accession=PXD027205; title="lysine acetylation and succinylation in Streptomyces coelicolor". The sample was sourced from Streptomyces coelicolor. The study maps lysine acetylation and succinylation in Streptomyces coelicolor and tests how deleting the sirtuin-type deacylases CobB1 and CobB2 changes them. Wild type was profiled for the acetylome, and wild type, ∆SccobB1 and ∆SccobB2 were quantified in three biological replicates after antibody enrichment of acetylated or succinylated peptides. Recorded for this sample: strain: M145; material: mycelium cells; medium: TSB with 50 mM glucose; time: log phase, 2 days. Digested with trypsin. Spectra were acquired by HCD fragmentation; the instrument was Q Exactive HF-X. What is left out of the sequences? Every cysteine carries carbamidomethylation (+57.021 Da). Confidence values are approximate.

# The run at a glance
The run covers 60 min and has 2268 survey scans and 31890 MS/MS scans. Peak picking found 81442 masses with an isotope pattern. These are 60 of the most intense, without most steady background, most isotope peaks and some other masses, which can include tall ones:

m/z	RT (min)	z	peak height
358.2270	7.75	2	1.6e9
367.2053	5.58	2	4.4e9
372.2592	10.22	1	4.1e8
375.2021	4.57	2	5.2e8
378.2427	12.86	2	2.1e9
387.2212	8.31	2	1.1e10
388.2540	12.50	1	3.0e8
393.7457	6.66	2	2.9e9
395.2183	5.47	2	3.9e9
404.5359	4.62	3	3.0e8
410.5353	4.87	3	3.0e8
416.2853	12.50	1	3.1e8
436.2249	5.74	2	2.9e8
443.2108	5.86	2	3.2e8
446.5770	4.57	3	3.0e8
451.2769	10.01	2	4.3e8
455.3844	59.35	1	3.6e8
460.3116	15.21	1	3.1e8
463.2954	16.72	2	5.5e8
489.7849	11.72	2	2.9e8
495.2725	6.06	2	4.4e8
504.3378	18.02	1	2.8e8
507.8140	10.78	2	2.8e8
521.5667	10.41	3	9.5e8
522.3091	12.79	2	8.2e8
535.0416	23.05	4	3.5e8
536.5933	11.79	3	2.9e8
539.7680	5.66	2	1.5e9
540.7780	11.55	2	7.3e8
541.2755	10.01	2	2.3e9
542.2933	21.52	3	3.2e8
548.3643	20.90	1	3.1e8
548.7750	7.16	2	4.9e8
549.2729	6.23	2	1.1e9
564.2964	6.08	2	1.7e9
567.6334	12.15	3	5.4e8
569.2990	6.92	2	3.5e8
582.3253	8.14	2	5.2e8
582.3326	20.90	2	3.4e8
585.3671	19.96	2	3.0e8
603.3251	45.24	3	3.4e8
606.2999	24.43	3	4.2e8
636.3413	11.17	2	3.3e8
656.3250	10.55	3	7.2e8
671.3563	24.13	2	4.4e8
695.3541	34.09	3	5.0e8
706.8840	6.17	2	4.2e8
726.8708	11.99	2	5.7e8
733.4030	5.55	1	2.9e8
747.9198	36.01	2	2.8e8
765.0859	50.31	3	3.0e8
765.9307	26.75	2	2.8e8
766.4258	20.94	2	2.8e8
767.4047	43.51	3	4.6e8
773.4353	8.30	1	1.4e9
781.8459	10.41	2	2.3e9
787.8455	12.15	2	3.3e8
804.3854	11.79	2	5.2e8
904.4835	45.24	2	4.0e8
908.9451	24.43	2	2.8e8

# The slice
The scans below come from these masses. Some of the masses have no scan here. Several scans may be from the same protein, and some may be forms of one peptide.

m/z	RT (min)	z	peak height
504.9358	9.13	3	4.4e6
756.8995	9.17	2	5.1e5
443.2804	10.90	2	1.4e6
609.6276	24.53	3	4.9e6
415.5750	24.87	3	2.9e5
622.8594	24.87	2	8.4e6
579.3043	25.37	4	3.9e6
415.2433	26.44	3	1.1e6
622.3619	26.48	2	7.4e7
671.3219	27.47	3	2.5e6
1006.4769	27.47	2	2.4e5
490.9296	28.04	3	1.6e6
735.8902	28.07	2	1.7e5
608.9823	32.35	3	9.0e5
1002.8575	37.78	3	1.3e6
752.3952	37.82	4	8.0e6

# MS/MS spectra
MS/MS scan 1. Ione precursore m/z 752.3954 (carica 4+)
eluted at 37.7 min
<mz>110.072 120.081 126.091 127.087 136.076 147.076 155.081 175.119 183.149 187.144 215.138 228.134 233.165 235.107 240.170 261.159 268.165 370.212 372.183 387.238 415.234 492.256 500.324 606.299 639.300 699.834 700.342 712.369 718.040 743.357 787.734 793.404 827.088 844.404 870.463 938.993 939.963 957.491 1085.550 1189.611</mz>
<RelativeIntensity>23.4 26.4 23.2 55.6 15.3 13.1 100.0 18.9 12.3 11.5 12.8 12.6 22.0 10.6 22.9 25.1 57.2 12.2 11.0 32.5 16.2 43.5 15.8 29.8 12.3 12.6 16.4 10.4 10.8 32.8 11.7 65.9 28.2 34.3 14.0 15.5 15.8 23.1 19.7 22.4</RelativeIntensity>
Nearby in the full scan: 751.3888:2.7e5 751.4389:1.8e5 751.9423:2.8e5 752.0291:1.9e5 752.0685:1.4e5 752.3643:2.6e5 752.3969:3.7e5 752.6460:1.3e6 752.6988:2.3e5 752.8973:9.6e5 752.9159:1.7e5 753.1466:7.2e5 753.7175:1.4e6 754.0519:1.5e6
Best candidate: GPLFLTPEGAFHGK(ac)LAGSVQLTHNPGYR
Posterior probability: 0.99
Protein: Diaminobutyrate-pyruvate aminotransferase (SCO6279, Q93S10)
Fragment matches: 110.07: H immonium; 120.08: F immonium; 126.09: K(ac)-NH3 immonium; 127.09: a2; 136.08: Y immonium; 155.08: b2; 175.12: y1; 187.14: int(LT-CO); 215.14: int(LT); 228.13: int(GK(ac)); 233.17: int(LF-CO); 240.17: a3; 261.16: int(LF); 268.17: b3; 372.18: y6^2; 387.24: a4; 415.23: b4; 492.26: y4; 606.30: y5; 718.04: y20^3; 743.36: y6; 793.40: y22^3; 827.09: y23^3; 844.40: y7; 870.46: y16^2; 938.99: y17^2; 957.49: y8; 1085.55: y9; 1189.61: y22^2

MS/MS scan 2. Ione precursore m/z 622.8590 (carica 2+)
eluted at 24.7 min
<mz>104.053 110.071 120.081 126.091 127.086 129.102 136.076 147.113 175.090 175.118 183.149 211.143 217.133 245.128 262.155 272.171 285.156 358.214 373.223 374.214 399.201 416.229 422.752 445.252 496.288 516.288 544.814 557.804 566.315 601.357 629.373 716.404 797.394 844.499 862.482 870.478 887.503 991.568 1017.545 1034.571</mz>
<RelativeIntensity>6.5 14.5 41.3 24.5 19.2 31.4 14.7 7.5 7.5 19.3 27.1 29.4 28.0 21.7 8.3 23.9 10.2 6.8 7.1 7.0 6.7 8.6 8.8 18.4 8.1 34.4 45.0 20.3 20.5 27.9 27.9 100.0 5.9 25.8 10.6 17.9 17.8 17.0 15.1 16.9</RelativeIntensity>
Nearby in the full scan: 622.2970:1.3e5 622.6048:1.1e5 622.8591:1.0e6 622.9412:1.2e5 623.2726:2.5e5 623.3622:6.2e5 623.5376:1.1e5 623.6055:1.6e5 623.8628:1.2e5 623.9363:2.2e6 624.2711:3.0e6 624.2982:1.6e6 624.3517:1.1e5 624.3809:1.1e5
Best candidate: LPFK(carb)SLAAQAR
Posterior probability: 0.85
Next best: (carb)-LPFKSLAAQAR (0.05)
The site of the modification is ambiguous.
Protein: Diaminobutyrate-pyruvate aminotransferase (SCO6279, Q93S10)
Fragment matches, taking the likeliest candidate: 120.08: F immonium; 175.12: y1; 183.15: a2; 211.14: b2; 217.13: int(PF-CO); 245.13: int(PF); 358.21: b3; 374.21: y3; 416.23: int(PFK(carb)); 445.25: y4; 516.29: y5; 557.80: y10-NH3^2; 566.32: y10^2; 629.37: y6; 716.40: y7; 870.48: y8-NH3; 887.50: y8; 1017.55: y9-NH3; 1034.57: y9

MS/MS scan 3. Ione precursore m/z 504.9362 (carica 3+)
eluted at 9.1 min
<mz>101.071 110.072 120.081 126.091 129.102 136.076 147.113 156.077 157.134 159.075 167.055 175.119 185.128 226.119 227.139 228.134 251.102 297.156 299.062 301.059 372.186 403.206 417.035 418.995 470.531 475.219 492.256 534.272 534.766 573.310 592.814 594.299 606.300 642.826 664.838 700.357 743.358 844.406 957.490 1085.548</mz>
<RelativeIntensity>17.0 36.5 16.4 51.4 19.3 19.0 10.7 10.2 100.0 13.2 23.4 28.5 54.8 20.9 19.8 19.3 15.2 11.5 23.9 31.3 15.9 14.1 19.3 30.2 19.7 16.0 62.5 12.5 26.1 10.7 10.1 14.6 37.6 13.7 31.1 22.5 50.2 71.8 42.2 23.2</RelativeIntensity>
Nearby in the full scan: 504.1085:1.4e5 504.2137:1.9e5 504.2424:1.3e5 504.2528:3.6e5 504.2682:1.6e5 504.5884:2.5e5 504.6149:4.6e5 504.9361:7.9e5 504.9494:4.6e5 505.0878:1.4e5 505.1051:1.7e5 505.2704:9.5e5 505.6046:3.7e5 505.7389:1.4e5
Against scan 1, this peptide measures about 1493.77 Da lighter. The peaks in common include scan 1's y1, y4, y5, y6, y6^2, y7, y8 and y9.
Best candidate: LAGSVQLTHNPGYR
Posterior probability: 0.99
Protein: Diaminobutyrate-pyruvate aminotransferase (SCO6279, Q93S10)
Fragment matches: 101.07: Q immonium; 110.07: H immonium; 136.08: Y immonium; 157.13: a2; 175.12: y1; 185.13: b2; 228.13: int(VQ); 372.19: y6^2; 492.26: y4; 534.27: y9-H2O^2; 534.77: y9-NH3^2; 592.81: y10^2; 606.30: y5; 664.84: y12^2; 700.36: y13^2; 743.36: y6; 844.41: y7; 957.49: y8; 1085.55: y9

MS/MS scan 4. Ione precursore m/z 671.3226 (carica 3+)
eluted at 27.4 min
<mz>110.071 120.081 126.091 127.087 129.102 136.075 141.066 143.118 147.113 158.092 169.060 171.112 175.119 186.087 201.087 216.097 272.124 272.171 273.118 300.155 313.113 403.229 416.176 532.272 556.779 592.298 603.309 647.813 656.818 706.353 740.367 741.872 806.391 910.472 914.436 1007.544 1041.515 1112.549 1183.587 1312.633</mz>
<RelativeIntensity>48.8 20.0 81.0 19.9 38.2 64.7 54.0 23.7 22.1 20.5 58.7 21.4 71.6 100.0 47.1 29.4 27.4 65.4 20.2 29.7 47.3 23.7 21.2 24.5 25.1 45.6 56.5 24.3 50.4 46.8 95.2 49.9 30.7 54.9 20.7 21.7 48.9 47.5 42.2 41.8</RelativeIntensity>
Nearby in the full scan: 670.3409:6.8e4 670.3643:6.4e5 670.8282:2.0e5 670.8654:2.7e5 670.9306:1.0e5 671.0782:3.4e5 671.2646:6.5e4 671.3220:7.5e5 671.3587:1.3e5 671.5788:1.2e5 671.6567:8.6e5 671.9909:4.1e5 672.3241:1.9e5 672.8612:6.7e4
Best candidate: ANSGAEAVEAAMK(ac)HAELDR
Posterior probability: 0.99
Protein: Diaminobutyrate-pyruvate aminotransferase (SCO6279, Q93S10)
Fragment matches: 110.07: H immonium; 126.09: K(ac)-NH3 immonium; 143.12: K(ac) immonium; 158.09: a2; 169.06: b2-NH3; 171.11: int(AV); 175.12: y1; 186.09: b2; 201.09: int(AE); 216.10: int(SGA); 272.12: int(AEA); 273.12: b3; 300.16: int(EAV); 313.11: b4-NH3; 403.23: y3; 532.27: y4; 556.78: y9^2; 592.30: y10^2; 603.31: y5; 647.81: y11-H2O^2; 656.82: y11^2; 706.35: y12^2; 740.37: y6; 741.87: y13^2; 806.39: y14^2; 910.47: y7; 1041.52: y8; 1112.55: y9; 1183.59: y10; 1312.63: y11

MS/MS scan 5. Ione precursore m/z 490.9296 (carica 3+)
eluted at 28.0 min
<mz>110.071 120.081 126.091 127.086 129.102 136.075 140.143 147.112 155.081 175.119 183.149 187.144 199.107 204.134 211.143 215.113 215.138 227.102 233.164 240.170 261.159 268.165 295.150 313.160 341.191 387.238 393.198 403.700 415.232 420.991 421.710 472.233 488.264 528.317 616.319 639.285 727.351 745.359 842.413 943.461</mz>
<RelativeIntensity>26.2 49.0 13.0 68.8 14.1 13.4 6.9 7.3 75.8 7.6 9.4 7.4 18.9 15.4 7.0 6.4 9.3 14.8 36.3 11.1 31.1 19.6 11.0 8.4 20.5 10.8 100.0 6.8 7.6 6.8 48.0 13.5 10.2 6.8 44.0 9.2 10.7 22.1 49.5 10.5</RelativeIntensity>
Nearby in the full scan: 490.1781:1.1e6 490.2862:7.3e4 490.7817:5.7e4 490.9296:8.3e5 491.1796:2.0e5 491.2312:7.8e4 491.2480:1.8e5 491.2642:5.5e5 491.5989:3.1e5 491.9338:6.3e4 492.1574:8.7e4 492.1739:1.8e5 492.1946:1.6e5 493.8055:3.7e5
Relative to scan 1, the neutral mass is about 1535.79 Da lighter. Shared peaks include scan 1's b2, b3 and b4. Shifted by that mass, divided by the ion's charge: scan 1's y22^2 to 421.71 (y8^2 here).
Best candidate: GPLFLTPEGAFHGK
Posterior probability: 0.99
Protein: Diaminobutyrate-pyruvate aminotransferase (SCO6279, Q93S10)
Fragment matches: 110.07: H immonium; 120.08: F immonium; 127.09: a2; 129.10: y1-H2O; 147.11: y1; 155.08: b2; 183.15: int(PL-CO); 187.14: int(LT-CO); 199.11: int(TP); 204.13: y2; 211.14: int(PL); 215.14: int(LT); 227.10: int(PE); 233.16: int(LF-CO); 240.17: a3; 261.16: int(LF); 268.17: b3; 341.19: y3; 387.24: a4; 415.23: b4; 421.71: y8^2; 472.23: y9^2; 488.26: y4; 528.32: b5; 616.32: y6; 639.29: int(PEGAFH); 727.35: y7-H2O; 745.36: y7; 842.41: y8; 943.46: y9

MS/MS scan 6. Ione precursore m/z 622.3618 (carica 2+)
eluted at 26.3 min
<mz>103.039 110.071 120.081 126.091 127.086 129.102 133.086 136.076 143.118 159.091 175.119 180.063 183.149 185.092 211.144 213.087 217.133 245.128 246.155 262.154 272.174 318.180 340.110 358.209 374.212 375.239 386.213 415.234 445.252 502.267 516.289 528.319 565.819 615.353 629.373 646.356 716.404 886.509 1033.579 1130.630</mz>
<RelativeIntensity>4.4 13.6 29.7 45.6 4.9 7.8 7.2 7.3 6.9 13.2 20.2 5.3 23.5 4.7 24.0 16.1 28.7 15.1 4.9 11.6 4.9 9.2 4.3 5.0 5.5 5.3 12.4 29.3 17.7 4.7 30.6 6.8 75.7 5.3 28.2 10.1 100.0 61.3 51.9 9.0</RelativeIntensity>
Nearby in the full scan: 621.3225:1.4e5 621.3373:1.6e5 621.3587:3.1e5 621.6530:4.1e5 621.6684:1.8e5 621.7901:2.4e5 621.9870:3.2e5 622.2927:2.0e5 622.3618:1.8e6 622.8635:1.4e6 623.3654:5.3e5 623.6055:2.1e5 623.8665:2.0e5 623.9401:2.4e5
Against scan 2, this peptide measures about 0.99 Da lighter. The peaks in common include scan 2's b2, b3, y1, y3, y4, y5, y6 and y7. Shifted by that mass, divided by the ion's charge: that scan's y8 to 886.51, y9 to 1033.58, y10^2 to 565.82.
Best candidate: LPFK(ac)SLAAQAR
Posterior probability: 0.99
Protein: Diaminobutyrate-pyruvate aminotransferase (SCO6279, Q93S10)
Fragment matches: 120.08: F immonium; 126.09: K(ac)-NH3 immonium; 143.12: K(ac) immonium; 175.12: y1; 183.15: a2; 211.14: b2; 217.13: int(PF-CO); 245.13: int(PF); 246.16: y2; 318.18: int(FK(ac)); 358.21: b3; 374.21: y3; 415.23: int(PFK(ac)); 445.25: y4; 502.27: int(PFK(ac)S); 516.29: y5; 528.32: b4; 565.82: y10^2; 615.35: b5; 629.37: y6; 716.40: y7; 886.51: y8; 1033.58: y9; 1130.63: y10

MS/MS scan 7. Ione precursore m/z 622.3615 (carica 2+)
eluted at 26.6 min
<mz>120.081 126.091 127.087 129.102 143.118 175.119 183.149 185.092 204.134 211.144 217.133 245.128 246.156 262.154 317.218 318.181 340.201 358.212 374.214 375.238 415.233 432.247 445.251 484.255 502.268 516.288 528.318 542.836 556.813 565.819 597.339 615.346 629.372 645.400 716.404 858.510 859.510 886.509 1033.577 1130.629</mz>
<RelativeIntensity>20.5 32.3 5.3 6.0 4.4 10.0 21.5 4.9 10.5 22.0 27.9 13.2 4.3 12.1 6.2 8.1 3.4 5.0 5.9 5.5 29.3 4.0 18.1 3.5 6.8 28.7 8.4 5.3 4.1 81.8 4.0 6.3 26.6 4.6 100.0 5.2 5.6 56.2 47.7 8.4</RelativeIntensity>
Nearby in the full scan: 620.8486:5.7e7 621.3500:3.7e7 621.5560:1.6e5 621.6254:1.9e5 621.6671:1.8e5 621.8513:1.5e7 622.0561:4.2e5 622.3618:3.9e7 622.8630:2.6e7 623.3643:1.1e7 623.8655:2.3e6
Same precursor as scan 6 and at about the same time. The peaks in common include that scan's y4, y5, y6, y7, y8, y9, y10 and y10^2.
Best candidate: LPFK(ac)SLAAQAR
Posterior probability: 0.99
Protein: Diaminobutyrate-pyruvate aminotransferase (SCO6279, Q93S10)
Fragment matches: 120.08: F immonium; 126.09: K(ac)-NH3 immonium; 143.12: K(ac) immonium; 175.12: y1; 183.15: a2; 211.14: b2; 217.13: int(PF-CO); 245.13: int(PF); 246.16: y2; 318.18: int(FK(ac)); 340.20: b3-H2O; 358.21: b3; 374.21: y3; 415.23: int(PFK(ac)); 445.25: y4; 502.27: int(PFK(ac)S); 516.29: y5; 528.32: b4; 556.81: y10-H2O^2; 565.82: y10^2; 597.34: b5-H2O; 615.35: b5; 629.37: y6; 716.40: y7; 886.51: y8; 1033.58: y9; 1130.63: y10

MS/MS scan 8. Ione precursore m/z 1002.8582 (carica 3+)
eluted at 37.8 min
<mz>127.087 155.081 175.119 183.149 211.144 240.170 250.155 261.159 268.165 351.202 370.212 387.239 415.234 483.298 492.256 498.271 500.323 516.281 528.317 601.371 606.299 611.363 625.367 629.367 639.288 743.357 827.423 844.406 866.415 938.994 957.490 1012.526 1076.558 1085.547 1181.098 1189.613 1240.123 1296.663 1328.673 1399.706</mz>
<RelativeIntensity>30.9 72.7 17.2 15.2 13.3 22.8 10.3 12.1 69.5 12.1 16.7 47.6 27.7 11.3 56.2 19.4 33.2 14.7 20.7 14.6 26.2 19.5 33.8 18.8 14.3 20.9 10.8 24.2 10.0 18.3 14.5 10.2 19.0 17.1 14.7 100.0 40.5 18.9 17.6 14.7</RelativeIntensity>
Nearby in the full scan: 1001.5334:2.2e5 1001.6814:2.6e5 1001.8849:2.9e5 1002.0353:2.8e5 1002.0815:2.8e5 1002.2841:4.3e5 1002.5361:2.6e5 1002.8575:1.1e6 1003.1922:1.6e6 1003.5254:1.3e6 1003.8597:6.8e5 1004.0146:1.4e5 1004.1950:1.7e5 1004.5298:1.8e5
Same neutral mass as scan 1, in a different charge state and at about the same time. The peaks in common include that scan's y4, y5, y6, y7, y8, y9, y17^2 and y22^2.
Best candidate: GPLFLTPEGAFHGK(ac)LAGSVQLTHNPGYR
Posterior probability: 0.99
Protein: Diaminobutyrate-pyruvate aminotransferase (SCO6279, Q93S10)
Fragment matches: 127.09: a2; 155.08: b2; 175.12: y1; 183.15: int(PL-CO); 211.14: int(PL); 240.17: a3; 250.16: b3-H2O; 261.16: int(LF); 268.17: b3; 387.24: a4; 415.23: b4; 492.26: y4; 500.32: a5; 528.32: b5; 601.37: a6; 606.30: y5; 629.37: b6; 639.29: int(PEGAFH); 743.36: y6; 844.41: y7; 938.99: y17^2; 957.49: y8; 1012.53: y18^2; 1076.56: y20^2; 1085.55: y9; 1181.10: y22-NH3^2; 1189.61: y22^2; 1240.12: y23^2; 1296.66: y24^2; 1328.67: y12; 1399.71: y13

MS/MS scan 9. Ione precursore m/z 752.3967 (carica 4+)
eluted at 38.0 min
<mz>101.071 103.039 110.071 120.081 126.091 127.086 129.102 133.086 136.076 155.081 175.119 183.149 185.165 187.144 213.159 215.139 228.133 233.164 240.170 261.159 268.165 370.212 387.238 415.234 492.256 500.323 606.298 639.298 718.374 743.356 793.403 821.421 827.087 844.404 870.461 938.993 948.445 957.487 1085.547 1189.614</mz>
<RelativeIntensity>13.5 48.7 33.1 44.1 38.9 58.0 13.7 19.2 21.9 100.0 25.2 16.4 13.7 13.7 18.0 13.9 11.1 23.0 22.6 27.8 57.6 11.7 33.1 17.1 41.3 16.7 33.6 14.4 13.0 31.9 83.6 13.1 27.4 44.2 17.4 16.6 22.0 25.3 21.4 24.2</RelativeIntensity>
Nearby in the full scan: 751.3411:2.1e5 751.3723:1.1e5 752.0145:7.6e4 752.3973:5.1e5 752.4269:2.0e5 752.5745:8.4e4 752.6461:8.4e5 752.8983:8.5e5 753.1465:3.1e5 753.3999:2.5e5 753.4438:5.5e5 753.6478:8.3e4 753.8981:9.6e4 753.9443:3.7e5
The same neutral mass as scan 8, at another charge and at about the same time. Recurring here: scan 8's y1, y4, y5, y6, y7, y8, y9 and y17^2.
Best candidate: GPLFLTPEGAFHGK(ac)LAGSVQLTHNPGYR
Posterior probability: 0.99
Protein: Diaminobutyrate-pyruvate aminotransferase (SCO6279, Q93S10)
Fragment matches: 101.07: Q immonium; 110.07: H immonium; 120.08: F immonium; 126.09: K(ac)-NH3 immonium; 127.09: a2; 136.08: Y immonium; 155.08: b2; 175.12: y1; 187.14: int(LT-CO); 215.14: int(LT); 228.13: int(GK(ac)); 233.16: int(LF-CO); 240.17: a3; 261.16: int(LF); 268.17: b3; 387.24: a4; 415.23: b4; 492.26: y4; 606.30: y5; 743.36: y6; 793.40: y22^3; 827.09: y23^3; 844.40: y7; 870.46: y16^2; 938.99: y17^2; 957.49: y8; 1085.55: y9

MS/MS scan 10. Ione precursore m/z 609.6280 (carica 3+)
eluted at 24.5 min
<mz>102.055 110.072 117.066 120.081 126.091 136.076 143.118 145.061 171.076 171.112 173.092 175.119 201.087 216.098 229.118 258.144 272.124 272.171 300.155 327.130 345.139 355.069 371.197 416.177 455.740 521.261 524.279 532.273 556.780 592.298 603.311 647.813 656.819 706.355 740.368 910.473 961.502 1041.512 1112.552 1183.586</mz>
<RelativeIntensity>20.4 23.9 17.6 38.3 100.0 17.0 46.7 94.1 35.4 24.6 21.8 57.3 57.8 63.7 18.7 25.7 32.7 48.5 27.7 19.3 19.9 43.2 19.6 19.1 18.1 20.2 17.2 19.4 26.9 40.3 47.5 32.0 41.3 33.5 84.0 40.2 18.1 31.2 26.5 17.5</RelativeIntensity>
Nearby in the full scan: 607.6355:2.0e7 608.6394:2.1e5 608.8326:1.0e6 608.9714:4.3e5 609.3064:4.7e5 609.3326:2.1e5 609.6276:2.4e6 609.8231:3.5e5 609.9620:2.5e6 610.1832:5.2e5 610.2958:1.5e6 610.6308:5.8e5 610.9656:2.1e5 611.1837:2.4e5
Compared with scan 4, the neutral mass is about 185.08 Da lighter. Recurring here: that scan's y7, y8, y9, y9^2, y10, y10^2, y11^2 and y12^2.
Best candidate: SGAEAVEAAMK(ac)HAELDR
Posterior probability: 0.99
Protein: Diaminobutyrate-pyruvate aminotransferase (SCO6279, Q93S10)
Fragment matches: 102.06: E immonium; 110.07: H immonium; 117.07: a2; 126.09: K(ac)-NH3 immonium; 143.12: K(ac) immonium; 145.06: b2; 171.11: int(AV); 173.09: int(AE-CO); 175.12: y1; 201.09: int(AE); 216.10: b3; 229.12: int(VE); 272.12: int(AEA); 300.16: int(EAV); 327.13: b4-H2O; 345.14: b4; 416.18: b5; 455.74: y7^2; 521.26: y8^2; 532.27: y4; 556.78: y9^2; 592.30: y10^2; 603.31: y5; 647.81: y11-H2O^2; 656.82: y11^2; 706.36: y12^2; 740.37: y6; 910.47: y7; 1041.51: y8; 1112.55: y9; 1183.59: y10

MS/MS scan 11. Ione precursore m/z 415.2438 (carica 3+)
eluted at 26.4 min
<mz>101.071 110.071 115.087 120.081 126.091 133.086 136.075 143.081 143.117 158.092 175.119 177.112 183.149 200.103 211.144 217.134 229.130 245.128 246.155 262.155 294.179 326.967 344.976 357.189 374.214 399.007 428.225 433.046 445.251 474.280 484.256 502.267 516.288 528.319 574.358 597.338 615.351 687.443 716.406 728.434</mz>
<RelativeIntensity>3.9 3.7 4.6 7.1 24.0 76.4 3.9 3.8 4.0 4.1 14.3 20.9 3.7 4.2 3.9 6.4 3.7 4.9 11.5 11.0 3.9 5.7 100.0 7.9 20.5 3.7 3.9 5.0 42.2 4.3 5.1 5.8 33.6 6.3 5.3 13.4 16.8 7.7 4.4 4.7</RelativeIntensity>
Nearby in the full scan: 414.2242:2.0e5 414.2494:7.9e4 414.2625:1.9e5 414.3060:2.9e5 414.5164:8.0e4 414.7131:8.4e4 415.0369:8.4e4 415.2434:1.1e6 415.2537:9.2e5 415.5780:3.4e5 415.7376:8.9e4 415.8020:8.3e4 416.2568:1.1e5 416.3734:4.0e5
The same neutral mass as scan 6, in a different charge state and at about the same time. Shared peaks include scan 6's b4, b5, y1, y2, y3, y4, y5 and y7.
Best candidate: LPFK(ac)SLAAQAR
Posterior probability: 0.99
Protein: Diaminobutyrate-pyruvate aminotransferase (SCO6279, Q93S10)
Fragment matches: 101.07: Q immonium; 120.08: F immonium; 126.09: K(ac)-NH3 immonium; 143.12: K(ac) immonium; 158.09: y1-NH3; 175.12: y1; 183.15: a2; 211.14: b2; 229.13: y2-NH3; 246.16: y2; 357.19: y3-NH3; 374.21: y3; 428.23: y4-NH3; 445.25: y4; 502.27: int(PFK(ac)S); 516.29: y5; 528.32: b4; 597.34: b5-H2O; 615.35: b5; 716.41: y7; 728.43: b6

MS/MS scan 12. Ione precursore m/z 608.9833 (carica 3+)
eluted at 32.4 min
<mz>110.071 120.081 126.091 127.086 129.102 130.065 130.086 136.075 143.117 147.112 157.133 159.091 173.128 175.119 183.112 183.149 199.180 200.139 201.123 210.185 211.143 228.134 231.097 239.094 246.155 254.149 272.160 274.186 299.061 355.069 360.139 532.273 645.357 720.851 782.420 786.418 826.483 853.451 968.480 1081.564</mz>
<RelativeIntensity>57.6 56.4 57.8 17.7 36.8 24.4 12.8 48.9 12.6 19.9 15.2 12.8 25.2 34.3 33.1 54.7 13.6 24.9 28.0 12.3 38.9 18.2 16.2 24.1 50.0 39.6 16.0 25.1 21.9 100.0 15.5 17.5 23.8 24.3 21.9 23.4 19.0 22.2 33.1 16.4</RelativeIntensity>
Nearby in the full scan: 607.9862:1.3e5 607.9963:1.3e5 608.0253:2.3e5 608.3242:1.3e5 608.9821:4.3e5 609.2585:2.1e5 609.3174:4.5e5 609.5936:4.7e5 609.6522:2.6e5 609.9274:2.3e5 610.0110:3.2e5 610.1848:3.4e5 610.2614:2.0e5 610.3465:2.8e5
Best candidate: LSALTEEIDAHLEEVR
Posterior probability: 0.99
Protein: Diaminobutyrate-pyruvate aminotransferase (SCO6279, Q93S10)
Fragment matches: 110.07: H immonium; 173.13: a2; 175.12: y1; 183.11: b2-H2O; 201.12: b2; 254.15: b3-H2O; 272.16: b3; 274.19: y2; 360.14: int(TEE); 532.27: y4; 645.36: y5; 720.85: y12^2; 782.42: y6; 853.45: y7; 968.48: y8; 1081.56: y9

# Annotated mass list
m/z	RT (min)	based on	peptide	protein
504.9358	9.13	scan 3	LAGSVQLTHNPGYR	Diaminobutyrate-pyruvate aminotransferase (Q93S10)
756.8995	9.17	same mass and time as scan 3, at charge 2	LAGSVQLTHNPGYR	Diaminobutyrate-pyruvate aminotransferase (Q93S10)
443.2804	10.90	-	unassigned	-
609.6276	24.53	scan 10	SGAEAVEAAMK(ac)HAELDR	Diaminobutyrate-pyruvate aminotransferase (Q93S10)
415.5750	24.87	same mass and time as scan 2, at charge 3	LPFK(carb)SLAAQAR (site uncertain)	Diaminobutyrate-pyruvate aminotransferase (Q93S10)
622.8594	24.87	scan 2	LPFK(carb)SLAAQAR (site uncertain)	Diaminobutyrate-pyruvate aminotransferase (Q93S10)
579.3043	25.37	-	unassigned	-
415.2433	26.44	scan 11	LPFK(ac)SLAAQAR	Diaminobutyrate-pyruvate aminotransferase (Q93S10)
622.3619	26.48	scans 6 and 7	LPFK(ac)SLAAQAR	Diaminobutyrate-pyruvate aminotransferase (Q93S10)
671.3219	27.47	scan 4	ANSGAEAVEAAMK(ac)HAELDR	Diaminobutyrate-pyruvate aminotransferase (Q93S10)
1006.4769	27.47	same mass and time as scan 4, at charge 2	ANSGAEAVEAAMK(ac)HAELDR	Diaminobutyrate-pyruvate aminotransferase (Q93S10)
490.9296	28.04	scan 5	GPLFLTPEGAFHGK	Diaminobutyrate-pyruvate aminotransferase (Q93S10)
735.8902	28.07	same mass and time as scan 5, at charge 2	GPLFLTPEGAFHGK	Diaminobutyrate-pyruvate aminotransferase (Q93S10)
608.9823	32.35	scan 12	LSALTEEIDAHLEEVR	Diaminobutyrate-pyruvate aminotransferase (Q93S10)
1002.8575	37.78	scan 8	GPLFLTPEGAFHGK(ac)LAGSVQLTHNPGYR	Diaminobutyrate-pyruvate aminotransferase (Q93S10)
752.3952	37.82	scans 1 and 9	GPLFLTPEGAFHGK(ac)LAGSVQLTHNPGYR	Diaminobutyrate-pyruvate aminotransferase (Q93S10)

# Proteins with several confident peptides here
- Scans 1, 2, 3, 4, 5, 6, 7, 8, 9, 10, 11 and 12: 7 peptides of Diaminobutyrate-pyruvate aminotransferase (SCO6279, Q93S10). These scans cover residues 118-136, 140-155 and 191-229 of its 518 residues.